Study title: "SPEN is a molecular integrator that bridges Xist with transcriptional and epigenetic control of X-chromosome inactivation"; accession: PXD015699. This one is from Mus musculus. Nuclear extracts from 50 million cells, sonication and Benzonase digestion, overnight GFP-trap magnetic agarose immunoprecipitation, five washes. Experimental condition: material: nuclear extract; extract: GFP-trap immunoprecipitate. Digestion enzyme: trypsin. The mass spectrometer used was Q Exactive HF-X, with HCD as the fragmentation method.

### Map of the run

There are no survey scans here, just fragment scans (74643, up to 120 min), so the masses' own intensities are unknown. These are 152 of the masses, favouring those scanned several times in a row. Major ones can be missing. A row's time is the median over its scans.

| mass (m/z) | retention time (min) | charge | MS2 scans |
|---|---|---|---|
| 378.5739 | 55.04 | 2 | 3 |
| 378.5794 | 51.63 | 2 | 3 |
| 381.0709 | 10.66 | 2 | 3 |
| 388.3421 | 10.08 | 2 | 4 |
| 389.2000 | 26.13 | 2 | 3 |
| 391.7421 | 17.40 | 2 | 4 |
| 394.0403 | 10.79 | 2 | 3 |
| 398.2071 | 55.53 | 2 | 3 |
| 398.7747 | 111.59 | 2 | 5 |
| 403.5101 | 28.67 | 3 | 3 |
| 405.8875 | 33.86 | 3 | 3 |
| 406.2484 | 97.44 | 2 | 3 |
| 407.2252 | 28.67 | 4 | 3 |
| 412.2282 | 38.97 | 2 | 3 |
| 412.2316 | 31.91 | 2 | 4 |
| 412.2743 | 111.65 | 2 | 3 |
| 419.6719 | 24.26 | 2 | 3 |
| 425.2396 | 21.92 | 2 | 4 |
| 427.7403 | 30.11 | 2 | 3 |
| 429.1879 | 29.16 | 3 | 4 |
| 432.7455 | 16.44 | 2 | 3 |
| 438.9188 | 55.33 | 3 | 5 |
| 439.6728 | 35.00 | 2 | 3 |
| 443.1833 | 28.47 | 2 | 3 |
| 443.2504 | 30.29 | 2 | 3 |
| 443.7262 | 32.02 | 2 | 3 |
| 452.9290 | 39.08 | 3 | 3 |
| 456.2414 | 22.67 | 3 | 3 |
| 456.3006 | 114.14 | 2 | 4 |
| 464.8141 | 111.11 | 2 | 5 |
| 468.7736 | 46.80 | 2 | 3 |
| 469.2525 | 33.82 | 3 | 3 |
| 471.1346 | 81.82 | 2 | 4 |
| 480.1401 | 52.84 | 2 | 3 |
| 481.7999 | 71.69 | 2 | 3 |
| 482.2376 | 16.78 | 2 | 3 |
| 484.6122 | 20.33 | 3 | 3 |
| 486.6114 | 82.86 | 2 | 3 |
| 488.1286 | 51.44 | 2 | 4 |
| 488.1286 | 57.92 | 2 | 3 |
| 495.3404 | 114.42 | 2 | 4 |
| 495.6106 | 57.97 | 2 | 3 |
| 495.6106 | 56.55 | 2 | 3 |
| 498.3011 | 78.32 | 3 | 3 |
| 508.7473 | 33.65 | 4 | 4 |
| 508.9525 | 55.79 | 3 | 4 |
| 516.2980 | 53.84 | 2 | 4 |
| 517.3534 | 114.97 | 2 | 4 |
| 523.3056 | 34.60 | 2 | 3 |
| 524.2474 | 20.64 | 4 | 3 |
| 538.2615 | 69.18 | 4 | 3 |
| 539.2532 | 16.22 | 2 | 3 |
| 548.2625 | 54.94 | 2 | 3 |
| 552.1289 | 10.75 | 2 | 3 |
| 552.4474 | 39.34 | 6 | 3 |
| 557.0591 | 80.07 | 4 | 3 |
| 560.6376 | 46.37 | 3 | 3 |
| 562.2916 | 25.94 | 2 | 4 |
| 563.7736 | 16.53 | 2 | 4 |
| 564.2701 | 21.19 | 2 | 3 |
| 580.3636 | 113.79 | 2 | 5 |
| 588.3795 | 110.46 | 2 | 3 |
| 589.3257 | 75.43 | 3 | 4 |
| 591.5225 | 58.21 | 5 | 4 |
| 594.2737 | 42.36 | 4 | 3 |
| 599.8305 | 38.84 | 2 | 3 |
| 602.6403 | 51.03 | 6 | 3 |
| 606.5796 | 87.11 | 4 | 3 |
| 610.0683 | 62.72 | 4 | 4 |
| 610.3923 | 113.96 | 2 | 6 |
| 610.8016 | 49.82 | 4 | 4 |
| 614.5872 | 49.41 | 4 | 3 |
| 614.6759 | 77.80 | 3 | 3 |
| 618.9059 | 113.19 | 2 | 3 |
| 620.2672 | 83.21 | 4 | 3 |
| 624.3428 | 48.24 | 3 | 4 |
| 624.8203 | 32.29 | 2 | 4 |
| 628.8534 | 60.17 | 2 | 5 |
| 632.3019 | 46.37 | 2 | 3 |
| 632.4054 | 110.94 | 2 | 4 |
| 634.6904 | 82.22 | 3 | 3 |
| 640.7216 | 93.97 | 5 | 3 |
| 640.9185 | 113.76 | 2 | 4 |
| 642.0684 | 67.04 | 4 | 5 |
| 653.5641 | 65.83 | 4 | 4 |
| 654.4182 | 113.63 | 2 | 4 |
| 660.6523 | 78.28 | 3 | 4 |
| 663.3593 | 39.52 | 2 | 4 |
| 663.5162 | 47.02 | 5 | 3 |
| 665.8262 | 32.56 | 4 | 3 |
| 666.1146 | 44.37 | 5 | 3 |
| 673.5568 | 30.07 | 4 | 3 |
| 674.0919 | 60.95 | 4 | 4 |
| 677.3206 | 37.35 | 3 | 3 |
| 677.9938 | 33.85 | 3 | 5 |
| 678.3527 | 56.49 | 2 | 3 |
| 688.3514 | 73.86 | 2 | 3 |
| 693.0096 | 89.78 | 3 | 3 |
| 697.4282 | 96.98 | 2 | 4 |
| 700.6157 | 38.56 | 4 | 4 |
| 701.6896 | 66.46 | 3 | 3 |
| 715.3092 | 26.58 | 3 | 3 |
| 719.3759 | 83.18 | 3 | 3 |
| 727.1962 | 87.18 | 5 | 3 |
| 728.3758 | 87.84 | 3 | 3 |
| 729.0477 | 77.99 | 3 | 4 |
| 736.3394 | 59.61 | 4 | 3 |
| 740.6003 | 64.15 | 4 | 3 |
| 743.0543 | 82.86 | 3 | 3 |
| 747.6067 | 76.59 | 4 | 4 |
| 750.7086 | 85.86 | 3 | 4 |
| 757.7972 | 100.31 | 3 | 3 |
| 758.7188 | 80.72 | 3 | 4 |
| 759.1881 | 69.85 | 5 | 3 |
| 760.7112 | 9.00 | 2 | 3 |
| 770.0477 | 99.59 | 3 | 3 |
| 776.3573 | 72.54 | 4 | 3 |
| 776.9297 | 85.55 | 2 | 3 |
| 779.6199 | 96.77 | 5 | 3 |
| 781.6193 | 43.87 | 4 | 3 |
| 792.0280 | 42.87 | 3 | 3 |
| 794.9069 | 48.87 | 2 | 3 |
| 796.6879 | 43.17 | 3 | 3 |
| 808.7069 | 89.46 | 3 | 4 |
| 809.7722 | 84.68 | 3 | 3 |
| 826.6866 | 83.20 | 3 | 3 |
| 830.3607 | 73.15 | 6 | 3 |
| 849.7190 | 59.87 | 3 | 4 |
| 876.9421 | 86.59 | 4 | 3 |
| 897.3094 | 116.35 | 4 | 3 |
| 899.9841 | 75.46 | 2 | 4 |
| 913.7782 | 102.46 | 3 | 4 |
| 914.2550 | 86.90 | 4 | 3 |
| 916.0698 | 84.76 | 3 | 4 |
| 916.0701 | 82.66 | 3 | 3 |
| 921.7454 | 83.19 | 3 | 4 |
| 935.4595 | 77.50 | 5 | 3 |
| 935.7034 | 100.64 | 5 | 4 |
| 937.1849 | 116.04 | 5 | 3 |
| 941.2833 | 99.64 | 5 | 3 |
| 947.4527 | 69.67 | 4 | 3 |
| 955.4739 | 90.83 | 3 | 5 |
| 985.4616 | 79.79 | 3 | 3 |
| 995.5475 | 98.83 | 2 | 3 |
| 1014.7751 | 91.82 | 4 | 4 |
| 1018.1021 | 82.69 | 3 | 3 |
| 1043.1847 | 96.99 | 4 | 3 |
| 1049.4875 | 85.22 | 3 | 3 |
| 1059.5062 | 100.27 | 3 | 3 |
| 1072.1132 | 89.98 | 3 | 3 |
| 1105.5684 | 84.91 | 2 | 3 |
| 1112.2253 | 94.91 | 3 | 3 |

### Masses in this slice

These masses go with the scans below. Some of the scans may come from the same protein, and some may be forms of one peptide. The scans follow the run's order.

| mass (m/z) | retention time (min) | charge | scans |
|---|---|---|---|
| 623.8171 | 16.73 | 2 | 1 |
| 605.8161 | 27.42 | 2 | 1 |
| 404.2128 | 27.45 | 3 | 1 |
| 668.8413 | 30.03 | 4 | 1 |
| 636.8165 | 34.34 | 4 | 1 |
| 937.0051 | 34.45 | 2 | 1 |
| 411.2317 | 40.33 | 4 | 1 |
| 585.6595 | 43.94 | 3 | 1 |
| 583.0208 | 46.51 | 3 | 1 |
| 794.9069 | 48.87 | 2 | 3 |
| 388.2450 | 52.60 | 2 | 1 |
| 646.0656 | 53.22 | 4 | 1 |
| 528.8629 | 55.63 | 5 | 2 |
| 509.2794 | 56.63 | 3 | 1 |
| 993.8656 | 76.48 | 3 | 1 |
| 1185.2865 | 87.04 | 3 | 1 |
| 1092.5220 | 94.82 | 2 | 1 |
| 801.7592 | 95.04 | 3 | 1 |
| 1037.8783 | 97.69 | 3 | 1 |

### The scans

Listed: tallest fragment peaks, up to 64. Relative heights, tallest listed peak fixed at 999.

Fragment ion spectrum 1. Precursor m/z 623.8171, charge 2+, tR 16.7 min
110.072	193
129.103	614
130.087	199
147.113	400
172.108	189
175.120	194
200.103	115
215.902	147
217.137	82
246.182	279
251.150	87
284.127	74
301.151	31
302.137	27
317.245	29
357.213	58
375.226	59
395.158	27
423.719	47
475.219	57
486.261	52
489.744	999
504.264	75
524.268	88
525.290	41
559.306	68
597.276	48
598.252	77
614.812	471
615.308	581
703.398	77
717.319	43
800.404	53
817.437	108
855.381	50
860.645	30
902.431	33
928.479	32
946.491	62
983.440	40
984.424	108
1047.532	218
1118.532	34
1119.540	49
Match: QATENAKEEVK
P(correct): 99%
Next best: none
Protein: Elongation factor 1-gamma (Eef1g, Q9D8N0)
Labelled peaks: y1 at 147.113 | y2 at 246.182 | y3 at 375.226 | y4 at 504.264 | y6 at 703.398 | y7 at 817.437 | y8 at 946.491 | y9 at 1047.532 | y9 2+ at 524.268 | b2 at 200.103 | b3 at 301.151 | y1-H2O at 129.103 | y1-NH3 at 130.087 | y3-H2O at 357.213 | y4-H2O at 486.261 | y8-H2O at 928.479 | b3-NH3 at 284.127 | b6-NH3 at 598.252 | b8-NH3 at 855.381 | b9-H2O at 983.440 | b9-NH3 at 984.424 | a2 at 172.108 | precursor-H2O 2+ at 614.812 | precursor-NH3 2+ at 615.308 | int. ATE at 302.137

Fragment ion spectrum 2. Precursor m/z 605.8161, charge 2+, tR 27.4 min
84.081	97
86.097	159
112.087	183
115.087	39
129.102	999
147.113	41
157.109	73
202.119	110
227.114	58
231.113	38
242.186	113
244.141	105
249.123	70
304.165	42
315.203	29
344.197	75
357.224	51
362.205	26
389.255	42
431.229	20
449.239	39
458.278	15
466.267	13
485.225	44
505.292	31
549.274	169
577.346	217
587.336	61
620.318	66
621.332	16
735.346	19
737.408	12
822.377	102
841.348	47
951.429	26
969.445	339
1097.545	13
Match: IKFSDDRVCK
P(correct): 99%
Next best: none
Protein: Putative RNA-binding protein Luc7-like 2 (Luc7l2, Q7TNC4)
Labelled peaks: y1 at 147.113 | y4 at 505.292 | y5 at 620.318 | y6 at 735.346 | y7 at 822.377 | y8 at 969.445 | y8 2+ at 485.225 | y9 at 1097.545 | y9 2+ at 549.274 | b2 at 242.186 | b3 at 389.255 | y1-H2O at 129.102 | y8-H2O at 951.429 | b4-H2O at 458.278 | Imm-K-NH3 at 84.081 | Imm-L/I at 86.097 | Imm-R-NH3 at 112.087

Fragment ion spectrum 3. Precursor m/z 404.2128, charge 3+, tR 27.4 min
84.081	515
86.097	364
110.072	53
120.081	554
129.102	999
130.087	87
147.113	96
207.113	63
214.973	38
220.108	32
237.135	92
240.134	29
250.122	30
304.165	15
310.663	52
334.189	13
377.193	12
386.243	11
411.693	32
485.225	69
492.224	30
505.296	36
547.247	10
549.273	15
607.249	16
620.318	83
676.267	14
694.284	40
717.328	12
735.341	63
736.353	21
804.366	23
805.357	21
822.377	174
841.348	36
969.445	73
The same neutral mass as scan 2, in a different charge state and at about the same time. The peaks in common include scan 2's y1, y4, y5, y6, y7, y8, y8 2+ and y9 2+.
Match: IKFSDDRVCK
P(correct): 99%
Next best: none
Protein: Putative RNA-binding protein Luc7-like 2 (Luc7l2, Q7TNC4)
Labelled peaks: y1 at 147.113 | y2 at 250.122 | y4 at 505.296 | y5 at 620.318 | y5 2+ at 310.663 | y6 at 735.341 | y7 at 822.377 | y7 2+ at 411.693 | y8 at 969.445 | y8 2+ at 485.225 | y9 2+ at 549.273 | y1-H2O at 129.102 | y1-NH3 at 130.087 | y6-H2O at 717.328 | y7-H2O at 804.366 | y7-NH3 at 805.357 | Imm-K-NH3 at 84.081 | Imm-L/I at 86.097 | Imm-F at 120.081

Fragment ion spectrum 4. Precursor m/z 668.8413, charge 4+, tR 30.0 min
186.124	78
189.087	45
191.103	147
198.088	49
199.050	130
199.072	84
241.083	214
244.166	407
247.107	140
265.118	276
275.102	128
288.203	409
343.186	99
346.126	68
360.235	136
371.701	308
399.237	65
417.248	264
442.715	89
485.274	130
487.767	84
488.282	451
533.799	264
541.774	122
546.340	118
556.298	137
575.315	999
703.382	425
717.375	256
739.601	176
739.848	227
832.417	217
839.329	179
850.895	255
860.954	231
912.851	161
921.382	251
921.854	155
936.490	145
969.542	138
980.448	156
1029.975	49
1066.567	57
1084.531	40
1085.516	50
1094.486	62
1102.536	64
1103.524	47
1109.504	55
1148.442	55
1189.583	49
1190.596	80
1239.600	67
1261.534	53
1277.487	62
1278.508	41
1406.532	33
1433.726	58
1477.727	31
Match: KAGGGGSNATTLSHPGFGTSGGSSNKLPK
P(correct): 60%
Next best: none
Protein: Bromodomain-containing protein 2 (Brd2, Q7JJ13), if the peptide is right
Labelled peaks: y2 at 244.166 | y10 2+ at 487.767 | y15 at 1433.726 | y15 2+ at 717.375 | y19 2+ at 936.490 | b13 at 1102.536 | b14 at 1239.600 | b25 2+ at 1094.486 | b11-H2O 2+ at 442.715 | b13-H2O at 1084.531 | b13-NH3 at 1085.516

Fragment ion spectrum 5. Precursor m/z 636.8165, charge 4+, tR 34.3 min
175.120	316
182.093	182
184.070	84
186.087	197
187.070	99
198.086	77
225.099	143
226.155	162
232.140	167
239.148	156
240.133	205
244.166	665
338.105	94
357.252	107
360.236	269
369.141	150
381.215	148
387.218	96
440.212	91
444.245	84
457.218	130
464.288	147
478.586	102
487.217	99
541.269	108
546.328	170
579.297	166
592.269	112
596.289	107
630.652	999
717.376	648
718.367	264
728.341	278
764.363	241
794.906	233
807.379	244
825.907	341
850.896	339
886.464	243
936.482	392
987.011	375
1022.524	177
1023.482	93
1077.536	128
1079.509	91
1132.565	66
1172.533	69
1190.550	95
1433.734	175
Match: AGGGGSNATTLSHPGFGTSGGSSNKLPK
P(correct): 90%
Next best: none
Protein: Bromodomain-containing protein 2 (Brd2, Q7JJ13)
Labelled peaks: y2 at 244.166 | y3 at 357.252 | y9 2+ at 444.245 | y15 at 1433.734 | y15 2+ at 717.376 | y15 3+ at 478.586 | y19 2+ at 936.482 | y20 2+ at 987.011 | y21 2+ at 1022.524 | b3 at 186.087 | y2-H2O at 226.155 | b4-H2O at 225.099 | b14-H2O at 1190.550

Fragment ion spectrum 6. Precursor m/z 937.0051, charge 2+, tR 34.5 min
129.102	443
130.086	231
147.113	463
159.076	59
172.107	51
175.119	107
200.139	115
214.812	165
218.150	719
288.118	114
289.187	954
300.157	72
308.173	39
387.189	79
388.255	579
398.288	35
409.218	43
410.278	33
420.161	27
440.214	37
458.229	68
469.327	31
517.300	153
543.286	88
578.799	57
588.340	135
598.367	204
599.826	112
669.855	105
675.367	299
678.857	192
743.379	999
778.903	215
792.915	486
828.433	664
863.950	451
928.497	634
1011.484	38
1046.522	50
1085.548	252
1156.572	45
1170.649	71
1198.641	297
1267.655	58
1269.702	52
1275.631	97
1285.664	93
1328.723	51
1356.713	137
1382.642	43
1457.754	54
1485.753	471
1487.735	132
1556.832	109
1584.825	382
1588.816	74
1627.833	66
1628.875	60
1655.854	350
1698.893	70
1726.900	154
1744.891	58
Match: KRLAETQEEISAEVAAK
P(correct): 99%
Next best: none
Protein: Putative RNA-binding protein Luc7-like 2 (Luc7l2, Q7TNC4)
Labelled peaks: y1 at 147.113 | y2 at 218.150 | y3 at 289.187 | y4 at 388.255 | y5 at 517.300 | y6 at 588.340 | y7 at 675.367 | y10 at 1046.522 | y12 at 1275.631 | y15 at 1588.816 | y16 at 1744.891 | b3 at 398.288 | b4 at 469.327 | b5 at 598.367 | b9 at 1085.548 | b9 2+ at 543.286 | b10 at 1198.641 | b10 2+ at 599.826 | b11 at 1285.664 | b12 at 1356.713 | b12 2+ at 678.857 | b13 at 1485.753 | b13 2+ at 743.379 | b14 at 1584.825 | b14 2+ at 792.915 | b15 at 1655.854 | b15 2+ at 828.433 | b16 at 1726.900 | b16 2+ at 863.950 | y1-H2O at 129.102 | y1-NH3 at 130.086 | y2-H2O at 200.139 | y11-H2O at 1156.572 | y11-H2O 2+ at 578.799 | b11-H2O at 1267.655 | b12-H2O 2+ at 669.855 | a10 at 1170.649 | a12 at 1328.723 | a13 at 1457.754 | a14 at 1556.832 | a16 at 1698.893 | precursor-NH3 2+ at 928.497 | int. SA at 159.076 | int. SAE at 288.118 | int. AEV at 300.157 | int. SAEV at 387.189

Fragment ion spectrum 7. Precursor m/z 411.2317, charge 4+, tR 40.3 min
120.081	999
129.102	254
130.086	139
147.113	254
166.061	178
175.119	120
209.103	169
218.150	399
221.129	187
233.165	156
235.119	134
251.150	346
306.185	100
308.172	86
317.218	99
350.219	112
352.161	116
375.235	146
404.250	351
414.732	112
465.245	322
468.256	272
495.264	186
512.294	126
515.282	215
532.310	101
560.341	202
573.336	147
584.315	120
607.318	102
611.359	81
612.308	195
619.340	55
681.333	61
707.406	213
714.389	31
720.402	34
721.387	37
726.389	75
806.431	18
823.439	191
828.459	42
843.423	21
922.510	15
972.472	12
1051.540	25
Match: IVAHAVEVPDVHTVR
P(correct): 99%
Next best: none
Protein: Sororin (Cdca5, Q9CPY3)
Labelled peaks: y1 at 175.119 | y3 at 375.235 | y4 at 512.294 | y5 at 611.359 | y5 2+ at 306.185 | y6 at 726.389 | y7 at 823.439 | y8 at 922.510 | y8 3+ at 308.172 | b7 at 720.402 | y4-NH3 at 495.264

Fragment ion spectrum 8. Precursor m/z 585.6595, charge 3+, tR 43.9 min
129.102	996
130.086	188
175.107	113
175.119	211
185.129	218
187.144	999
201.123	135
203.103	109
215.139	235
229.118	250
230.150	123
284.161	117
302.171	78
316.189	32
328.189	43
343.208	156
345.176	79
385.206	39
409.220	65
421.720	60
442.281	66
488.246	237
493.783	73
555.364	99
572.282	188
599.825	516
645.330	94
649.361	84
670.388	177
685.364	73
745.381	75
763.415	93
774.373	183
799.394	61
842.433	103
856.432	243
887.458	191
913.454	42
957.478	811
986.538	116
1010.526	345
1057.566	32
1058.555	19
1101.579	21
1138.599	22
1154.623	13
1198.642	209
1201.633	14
Match: TKDLVPDSTKDLVPAR
P(correct): 99%
Next best: none
Protein: Sororin (Cdca5, Q9CPY3)
Labelled peaks: y1 at 175.119 | y3 at 343.208 | y4 at 442.281 | y5 at 555.364 | y6 at 670.388 | y9 2+ at 493.783 | y10 at 1101.579 | y11 at 1198.642 | y11 2+ at 599.825 | y12 2+ at 649.361 | y14 2+ at 763.415 | b2 at 230.150 | b3 at 345.176 | b7 2+ at 385.206 | b8 at 856.432 | b9 at 957.478 | int. DLV at 328.189
Another precursor seems to contribute: LAVLEQNVER, charge 2, m/z 585.83; its peaks: b2 at 185.129 | y5 at 645.330 | y6 at 774.373 | y7 at 887.458 | y9 at 1057.566

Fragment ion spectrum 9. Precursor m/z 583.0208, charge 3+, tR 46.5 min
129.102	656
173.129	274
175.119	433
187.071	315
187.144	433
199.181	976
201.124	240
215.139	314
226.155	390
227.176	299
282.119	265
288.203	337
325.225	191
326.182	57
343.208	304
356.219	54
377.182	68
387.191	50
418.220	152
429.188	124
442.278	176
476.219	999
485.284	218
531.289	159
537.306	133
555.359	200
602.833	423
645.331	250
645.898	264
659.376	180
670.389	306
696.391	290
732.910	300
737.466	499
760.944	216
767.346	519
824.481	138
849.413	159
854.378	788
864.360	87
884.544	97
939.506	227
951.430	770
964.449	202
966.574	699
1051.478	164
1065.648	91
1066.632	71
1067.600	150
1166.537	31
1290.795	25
Match: LIETPKVPAKDLVPAR
P(correct): 99%
Next best: none
Protein: Sororin (Cdca5, Q9CPY3)
Labelled peaks: y1 at 175.119 | y3 at 343.208 | y4 at 442.278 | y5 at 555.359 | y6 at 670.389 | y9 at 966.574 | y10 at 1065.648 | y12 at 1290.795 | y12 2+ at 645.898 | y14 2+ at 760.944 | b2 at 227.176 | b3 at 356.219 | y3-NH3 at 326.182 | a2 at 199.181 | int. PKV at 325.225

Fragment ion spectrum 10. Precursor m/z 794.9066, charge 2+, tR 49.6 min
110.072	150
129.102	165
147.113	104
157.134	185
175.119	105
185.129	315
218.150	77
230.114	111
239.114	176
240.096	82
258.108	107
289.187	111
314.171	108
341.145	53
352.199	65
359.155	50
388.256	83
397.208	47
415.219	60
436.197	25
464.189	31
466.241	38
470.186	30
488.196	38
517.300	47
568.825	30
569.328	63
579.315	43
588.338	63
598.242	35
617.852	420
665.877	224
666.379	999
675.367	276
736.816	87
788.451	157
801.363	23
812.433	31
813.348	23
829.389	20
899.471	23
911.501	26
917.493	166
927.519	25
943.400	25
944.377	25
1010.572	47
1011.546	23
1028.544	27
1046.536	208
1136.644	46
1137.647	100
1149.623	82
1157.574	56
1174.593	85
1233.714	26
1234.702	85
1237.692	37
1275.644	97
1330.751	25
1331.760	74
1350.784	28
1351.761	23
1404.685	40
Against scan 6, this peptide measures about 284.20 Da lighter. Shared peaks include scan 6's y2, y3, y4, y5, y6, y7, y10 and y12. Shifted by that mass: that scan's b4 to 185.129 (b2 here), b5 to 314.171 (b3 here), b9 to 801.363 (b7 here).
Match: LAETQEEISAEVAAK
P(correct): 99%
Next best: none
Protein: Putative RNA-binding protein Luc7-like 2 (Luc7l2, Q7TNC4)
Labelled peaks: y1 at 147.113 | y2 at 218.150 | y3 at 289.187 | y4 at 388.256 | y5 at 517.300 | y6 at 588.338 | y7 at 675.367 | y8 at 788.451 | y9 at 917.493 | y10 at 1046.536 | y11 at 1174.593 | y12 at 1275.644 | y13 at 1404.685 | b2 at 185.129 | b3 at 314.171 | b4 at 415.219 | b7 at 801.363 | y1-H2O at 129.102 | y11-NH3 at 1157.574 | b4-H2O at 397.208 | a2 at 157.134 | int. ETQ-H2O at 341.145 | int. ETQ at 359.155 | int. ETQE at 488.196

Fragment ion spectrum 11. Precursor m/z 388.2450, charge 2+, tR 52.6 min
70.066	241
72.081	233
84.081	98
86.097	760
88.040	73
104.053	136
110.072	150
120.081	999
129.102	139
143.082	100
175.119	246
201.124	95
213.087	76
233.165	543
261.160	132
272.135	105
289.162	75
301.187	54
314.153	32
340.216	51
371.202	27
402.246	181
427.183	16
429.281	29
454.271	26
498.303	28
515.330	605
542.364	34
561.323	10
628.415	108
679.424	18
Match: unknown

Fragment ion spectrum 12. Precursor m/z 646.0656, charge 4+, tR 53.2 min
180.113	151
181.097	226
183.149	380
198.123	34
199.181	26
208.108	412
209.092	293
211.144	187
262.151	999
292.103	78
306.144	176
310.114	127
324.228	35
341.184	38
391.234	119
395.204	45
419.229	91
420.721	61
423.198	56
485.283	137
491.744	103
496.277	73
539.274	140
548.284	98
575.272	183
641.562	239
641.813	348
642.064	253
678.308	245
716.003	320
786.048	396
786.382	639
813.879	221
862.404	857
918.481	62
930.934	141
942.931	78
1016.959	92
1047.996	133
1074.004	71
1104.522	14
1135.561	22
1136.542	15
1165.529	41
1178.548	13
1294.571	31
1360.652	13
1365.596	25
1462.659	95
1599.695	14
Match: QPPLLGDHPAEYGEGRGFPSVDSR
P(correct): 90%
Next best: none
Protein: Heterogeneous nuclear ribonucleoprotein L (Hnrnpl, G5E924)
Labelled peaks: y2 at 262.151 | y10 2+ at 539.274 | y15 2+ at 813.879 | y16 2+ at 862.404 | y16 3+ at 575.272 | y17 2+ at 930.934 | y19 2+ at 1016.959 | y19 3+ at 678.308 | y20 3+ at 716.003 | y22 3+ at 786.048 | b2-H2O at 208.108 | b2-NH3 at 209.092 | b3-NH3 at 306.144 | b4-NH3 at 419.229 | b8-H2O 2+ at 420.721 | a2 at 198.123 | precursor-H2O 4+ at 641.562 | precursor-NH3 4+ at 641.813 | int. PL-CO at 183.149 | int. PL at 211.144 | int. GDH at 310.114 | int. PLL at 324.228 | int. LGDH at 423.198 | int. PLLGD at 496.277 | precursor-NH3 4+ M+1 at 642.064 | y22 3+ M+1 at 786.382

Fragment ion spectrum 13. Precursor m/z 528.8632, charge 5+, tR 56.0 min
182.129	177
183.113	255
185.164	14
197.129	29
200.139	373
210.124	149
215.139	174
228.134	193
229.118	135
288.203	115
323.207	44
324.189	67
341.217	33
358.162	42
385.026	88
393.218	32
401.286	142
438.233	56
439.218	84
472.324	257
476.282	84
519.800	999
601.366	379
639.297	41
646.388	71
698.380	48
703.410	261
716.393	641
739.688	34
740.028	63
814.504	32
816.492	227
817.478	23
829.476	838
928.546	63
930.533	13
Match: unassigned

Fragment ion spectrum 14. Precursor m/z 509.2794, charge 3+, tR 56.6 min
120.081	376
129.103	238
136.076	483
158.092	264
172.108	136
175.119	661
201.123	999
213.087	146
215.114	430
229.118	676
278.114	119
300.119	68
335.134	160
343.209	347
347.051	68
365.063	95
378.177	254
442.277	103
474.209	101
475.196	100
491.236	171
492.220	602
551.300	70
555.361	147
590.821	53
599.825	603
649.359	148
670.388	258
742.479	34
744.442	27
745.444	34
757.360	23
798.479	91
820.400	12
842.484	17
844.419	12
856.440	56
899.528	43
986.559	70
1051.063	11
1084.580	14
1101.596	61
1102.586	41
Relative to scan 8, the neutral mass is about 229.14 Da lighter. Recurring here: scan 8's y1, y3, y4, y5, y6, y10, y11 2+ and y12 2+.
Match: DLVPDSTKDLVPAR
P(correct): 99%
Next best: none
Protein: Sororin (Cdca5, Q9CPY3)
Labelled peaks: y1 at 175.119 | y3 at 343.209 | y3 2+ at 172.108 | y4 at 442.277 | y5 at 555.361 | y6 at 670.388 | y7 at 798.479 | y8 at 899.528 | y9 at 986.559 | y10 at 1101.596 | y10 2+ at 551.300 | y11 2+ at 599.825 | y12 2+ at 649.359 | b2 at 229.118 | b8 at 856.440 | y1-NH3 at 158.092 | y11-H2O 2+ at 590.821 | a2 at 201.123 | int. PD at 213.087 | int. PDS at 300.119

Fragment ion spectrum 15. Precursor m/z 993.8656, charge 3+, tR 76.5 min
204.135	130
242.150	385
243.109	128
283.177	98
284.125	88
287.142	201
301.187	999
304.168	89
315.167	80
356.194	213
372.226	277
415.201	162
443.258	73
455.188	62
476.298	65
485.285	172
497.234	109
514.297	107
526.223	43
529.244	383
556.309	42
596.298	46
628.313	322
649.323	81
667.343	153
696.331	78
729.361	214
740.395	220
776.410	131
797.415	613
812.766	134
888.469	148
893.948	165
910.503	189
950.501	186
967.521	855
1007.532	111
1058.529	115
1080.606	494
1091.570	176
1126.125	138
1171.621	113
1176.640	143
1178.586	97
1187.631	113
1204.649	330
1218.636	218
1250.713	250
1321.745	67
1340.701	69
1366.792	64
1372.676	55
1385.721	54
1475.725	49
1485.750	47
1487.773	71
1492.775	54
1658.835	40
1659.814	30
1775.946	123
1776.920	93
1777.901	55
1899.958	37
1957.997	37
Match: (ac)-MLQNVTPHKLPGEGNAGLLGLGPEAAAPGK
P(correct): 99%
Next best: none
Protein: Bromodomain-containing protein 2 (Brd2, Q7JJ13)
Labelled peaks: y2 at 204.135 | y3 at 301.187 | y4 at 372.226 | y5 at 443.258 | y6 at 514.297 | y8 at 740.395 | y9 at 797.415 | y10 at 910.503 | y11 at 967.521 | y12 at 1080.606 | y14 at 1250.713 | y15 at 1321.745 | y20 at 1775.946 | y20 2+ at 888.469 | y24 2+ at 1126.125 | y25 2+ at 1176.640 | b2 at 287.142 | b3 at 415.201 | b4 at 529.244 | b5 at 628.313 | b6 at 729.361 | b9 at 1091.570 | b10 at 1204.649 | b13 at 1487.773 | b15 at 1658.835 | b17 2+ at 893.948 | b18 at 1899.958 | b18 2+ at 950.501 | y3-H2O at 283.177 | b10-NH3 at 1187.631 | b12-H2O at 1340.701 | int. LQ at 242.150 | int. QN at 243.109 | int. PGE at 284.125 | int. NVT at 315.167 | int. LQN at 356.194 | int. PGEGN at 455.188 | int. PHKL at 476.298 | int. PGEGNA at 526.223

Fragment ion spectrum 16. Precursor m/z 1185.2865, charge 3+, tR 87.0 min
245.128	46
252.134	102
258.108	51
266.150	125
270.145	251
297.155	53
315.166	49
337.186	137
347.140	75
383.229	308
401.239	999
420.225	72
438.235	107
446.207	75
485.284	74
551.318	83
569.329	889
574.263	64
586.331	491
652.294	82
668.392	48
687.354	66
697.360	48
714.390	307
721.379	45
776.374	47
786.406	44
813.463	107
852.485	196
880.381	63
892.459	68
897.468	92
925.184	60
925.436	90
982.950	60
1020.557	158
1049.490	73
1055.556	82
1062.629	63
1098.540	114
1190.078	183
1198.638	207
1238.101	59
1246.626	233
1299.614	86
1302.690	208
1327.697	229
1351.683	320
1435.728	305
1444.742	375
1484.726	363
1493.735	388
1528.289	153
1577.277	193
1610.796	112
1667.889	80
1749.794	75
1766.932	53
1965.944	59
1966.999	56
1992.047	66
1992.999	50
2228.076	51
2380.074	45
Match: LEQLDHRKPSPTQAAET(ph)PALDLPLPSVPAPATL
P(correct): 50%
Next best: LEQLDHRKPS(ph)PTQAAETPALDLPLPSVPAPATL (15%)
Too few site-determining ions to place the modification firmly.
Protein: Negative elongation factor B (Nelfb, Q8C4Y3), if the peptide is right
Labelled peaks, taking the likeliest candidate: y4 at 401.239 | y6 at 569.329 | y7 at 668.392 | y9 at 852.485 | y11 at 1062.629 | b7 at 892.459 | b8 at 1020.557 | b21 2+ at 1190.078 | b22 2+ at 1246.626 | b24 2+ at 1351.683 | b29 2+ at 1577.277 | y4-H2O at 383.229 | y6-H2O at 551.318 | b17-NH3 at 1965.944 | b17-H2O 2+ at 982.950 | b22-NH3 2+ at 1238.101 | b24-H3PO4 2+ at 1302.690 | b27-NH3 2+ at 1484.726 | b29-H3PO4 2+ at 1528.289 | int. PAT-H2O at 252.134 | int. EQ at 258.108 | int. PAP at 266.150 | int. PAT at 270.145 | int. PAPA at 337.186 | int. PAPAT at 438.235

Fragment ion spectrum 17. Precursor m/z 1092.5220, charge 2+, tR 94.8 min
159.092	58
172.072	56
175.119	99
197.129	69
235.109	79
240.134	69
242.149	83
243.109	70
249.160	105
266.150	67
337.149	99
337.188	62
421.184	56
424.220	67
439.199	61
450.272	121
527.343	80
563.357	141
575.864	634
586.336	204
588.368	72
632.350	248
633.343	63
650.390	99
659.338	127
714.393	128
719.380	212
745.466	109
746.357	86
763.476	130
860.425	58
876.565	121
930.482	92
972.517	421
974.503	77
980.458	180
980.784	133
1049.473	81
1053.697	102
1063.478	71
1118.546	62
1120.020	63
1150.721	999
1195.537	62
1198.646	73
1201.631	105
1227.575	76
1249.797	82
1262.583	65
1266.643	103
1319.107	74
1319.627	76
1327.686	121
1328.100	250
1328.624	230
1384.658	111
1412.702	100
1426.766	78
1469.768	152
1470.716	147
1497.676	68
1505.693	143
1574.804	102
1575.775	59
Match: SFFGFEGPDDLPGVSPVVCSK
P(correct): 90%
Next best: none
Protein: Sororin (Cdca5, Q9CPY3)
Labelled peaks: y3 at 337.149 | y6 at 632.350 | y7 at 719.380 | y10 at 972.517 | y14 at 1412.702 | b2 at 235.109 | b4 at 439.199 | b4-H2O at 421.184

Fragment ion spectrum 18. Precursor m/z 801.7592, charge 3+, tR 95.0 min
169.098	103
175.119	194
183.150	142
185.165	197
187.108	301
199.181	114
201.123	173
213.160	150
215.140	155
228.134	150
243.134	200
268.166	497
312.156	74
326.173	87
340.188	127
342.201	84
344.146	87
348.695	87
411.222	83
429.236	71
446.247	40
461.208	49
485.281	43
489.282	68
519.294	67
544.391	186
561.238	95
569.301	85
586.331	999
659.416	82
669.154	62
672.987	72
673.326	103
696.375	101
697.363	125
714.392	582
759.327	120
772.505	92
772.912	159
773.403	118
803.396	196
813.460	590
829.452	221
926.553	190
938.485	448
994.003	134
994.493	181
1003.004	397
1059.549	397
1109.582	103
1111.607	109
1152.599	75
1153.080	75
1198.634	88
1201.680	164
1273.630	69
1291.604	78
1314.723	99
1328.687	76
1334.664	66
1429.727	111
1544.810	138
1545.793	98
Match: VSVLESMIDDLQWDIDKIRK
P(correct): 99%
Next best: none
Protein: E3 ubiquitin-protein ligase BRE1A (Rnf20, Q5DTM8)
Labelled peaks: y4 at 544.391 | y5 at 659.416 | y6 at 772.505 | y9 at 1201.680 | y12 at 1544.810 | y12 2+ at 772.912 | y13 2+ at 829.452 | y15 2+ at 938.485 | y16 2+ at 1003.004 | y17 2+ at 1059.549 | y19 2+ at 1152.599 | b2 at 187.108 | b17 2+ at 994.493 | y16-H2O 2+ at 994.003 | b2-H2O at 169.098 | b3-H2O at 268.166 | int. VLE at 342.201 | int. IDD at 344.146 | int. SVLE at 429.236 | int. LESM at 461.208

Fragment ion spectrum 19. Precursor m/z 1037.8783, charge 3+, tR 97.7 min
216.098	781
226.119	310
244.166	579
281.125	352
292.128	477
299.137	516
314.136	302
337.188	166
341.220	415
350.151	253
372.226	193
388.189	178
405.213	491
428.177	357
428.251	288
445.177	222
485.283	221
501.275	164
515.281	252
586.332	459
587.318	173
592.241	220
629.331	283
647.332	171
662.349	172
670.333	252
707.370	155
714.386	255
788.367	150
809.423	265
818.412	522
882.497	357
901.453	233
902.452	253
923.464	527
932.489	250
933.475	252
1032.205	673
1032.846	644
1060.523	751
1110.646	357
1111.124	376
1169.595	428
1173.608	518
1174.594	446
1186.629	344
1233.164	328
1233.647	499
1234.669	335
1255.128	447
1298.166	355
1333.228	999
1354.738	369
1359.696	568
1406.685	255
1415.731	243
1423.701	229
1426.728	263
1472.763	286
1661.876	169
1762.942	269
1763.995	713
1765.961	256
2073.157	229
Match: QYILEKESALFSTELSVLHNFFSPSPK
P(correct): 90%
Next best: none
Protein: Negative elongation factor B (Nelfb, Q8C4Y3)
Labelled peaks: y2 at 244.166 | y4 at 428.251 | y5 at 515.281 | y6 at 662.349 | y7 at 809.423 | y8 at 923.464 | y9 at 1060.523 | y10 at 1173.608 | y12 at 1359.696 | y13 at 1472.763 | y22 2+ at 1233.164 | b2 at 292.128 | b3 at 405.213 | b5 at 647.332 | b3-NH3 at 388.189 | b4-NH3 at 501.275 | b5-H2O at 629.331 | precursor-NH3 3+ at 1032.205

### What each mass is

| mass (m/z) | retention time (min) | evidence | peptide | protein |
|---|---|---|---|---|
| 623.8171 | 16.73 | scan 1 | QATENAKEEVK | Eef1g |
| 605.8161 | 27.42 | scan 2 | IKFSDDRVCK | Luc7l2 |
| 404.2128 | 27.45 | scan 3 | IKFSDDRVCK | Luc7l2 |
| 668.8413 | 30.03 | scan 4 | KAGGGGSNATTLSHPGFGTSGGSSNKLPK (uncertain) | Brd2, if the peptide is right |
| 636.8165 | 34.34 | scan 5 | AGGGGSNATTLSHPGFGTSGGSSNKLPK | Brd2 |
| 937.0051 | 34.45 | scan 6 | KRLAETQEEISAEVAAK | Luc7l2 |
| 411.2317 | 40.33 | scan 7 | IVAHAVEVPDVHTVR | Cdca5 |
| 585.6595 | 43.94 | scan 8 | TKDLVPDSTKDLVPAR | Cdca5 |
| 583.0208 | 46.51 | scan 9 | LIETPKVPAKDLVPAR | Cdca5 |
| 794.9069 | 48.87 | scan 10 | LAETQEEISAEVAAK | Luc7l2 |
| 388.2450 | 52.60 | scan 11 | unknown | - |
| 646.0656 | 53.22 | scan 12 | QPPLLGDHPAEYGEGRGFPSVDSR | Hnrnpl |
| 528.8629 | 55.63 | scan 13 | unknown | - |
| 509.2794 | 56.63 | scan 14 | DLVPDSTKDLVPAR | Cdca5 |
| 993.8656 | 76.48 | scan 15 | (ac)-MLQNVTPHKLPGEGNAGLLGLGPEAAAPGK | Brd2 |
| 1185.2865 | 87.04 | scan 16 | LEQLDHRKPSPTQAAET(ph)PALDLPLPSVPAPATL (only a guess) | Nelfb, if the peptide is right |
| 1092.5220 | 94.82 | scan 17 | SFFGFEGPDDLPGVSPVVCSK | Cdca5 |
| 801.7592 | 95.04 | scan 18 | VSVLESMIDDLQWDIDKIRK | Rnf20 |
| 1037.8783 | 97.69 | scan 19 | QYILEKESALFSTELSVLHNFFSPSPK | Nelfb |

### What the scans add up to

- Scans 2, 3, 6 and 10: 3 peptides of Putative RNA-binding protein Luc7-like 2 (Luc7l2, Q7TNC4). These scans cover residues 28-37 and 106-122 of its 392 residues.
- Scans 5 and 15: 2 peptides of Bromodomain-containing protein 2 (Brd2, Q7JJ13). These scans cover residues 1-30 and 588-615 of its 798 residues. Scan 4 may belong here too.
- Scans 7, 8, 9, 14 and 17: 5 peptides of Sororin (Cdca5, Q9CPY3). These scans cover residues 62-76 and 164-216 of its 264 residues.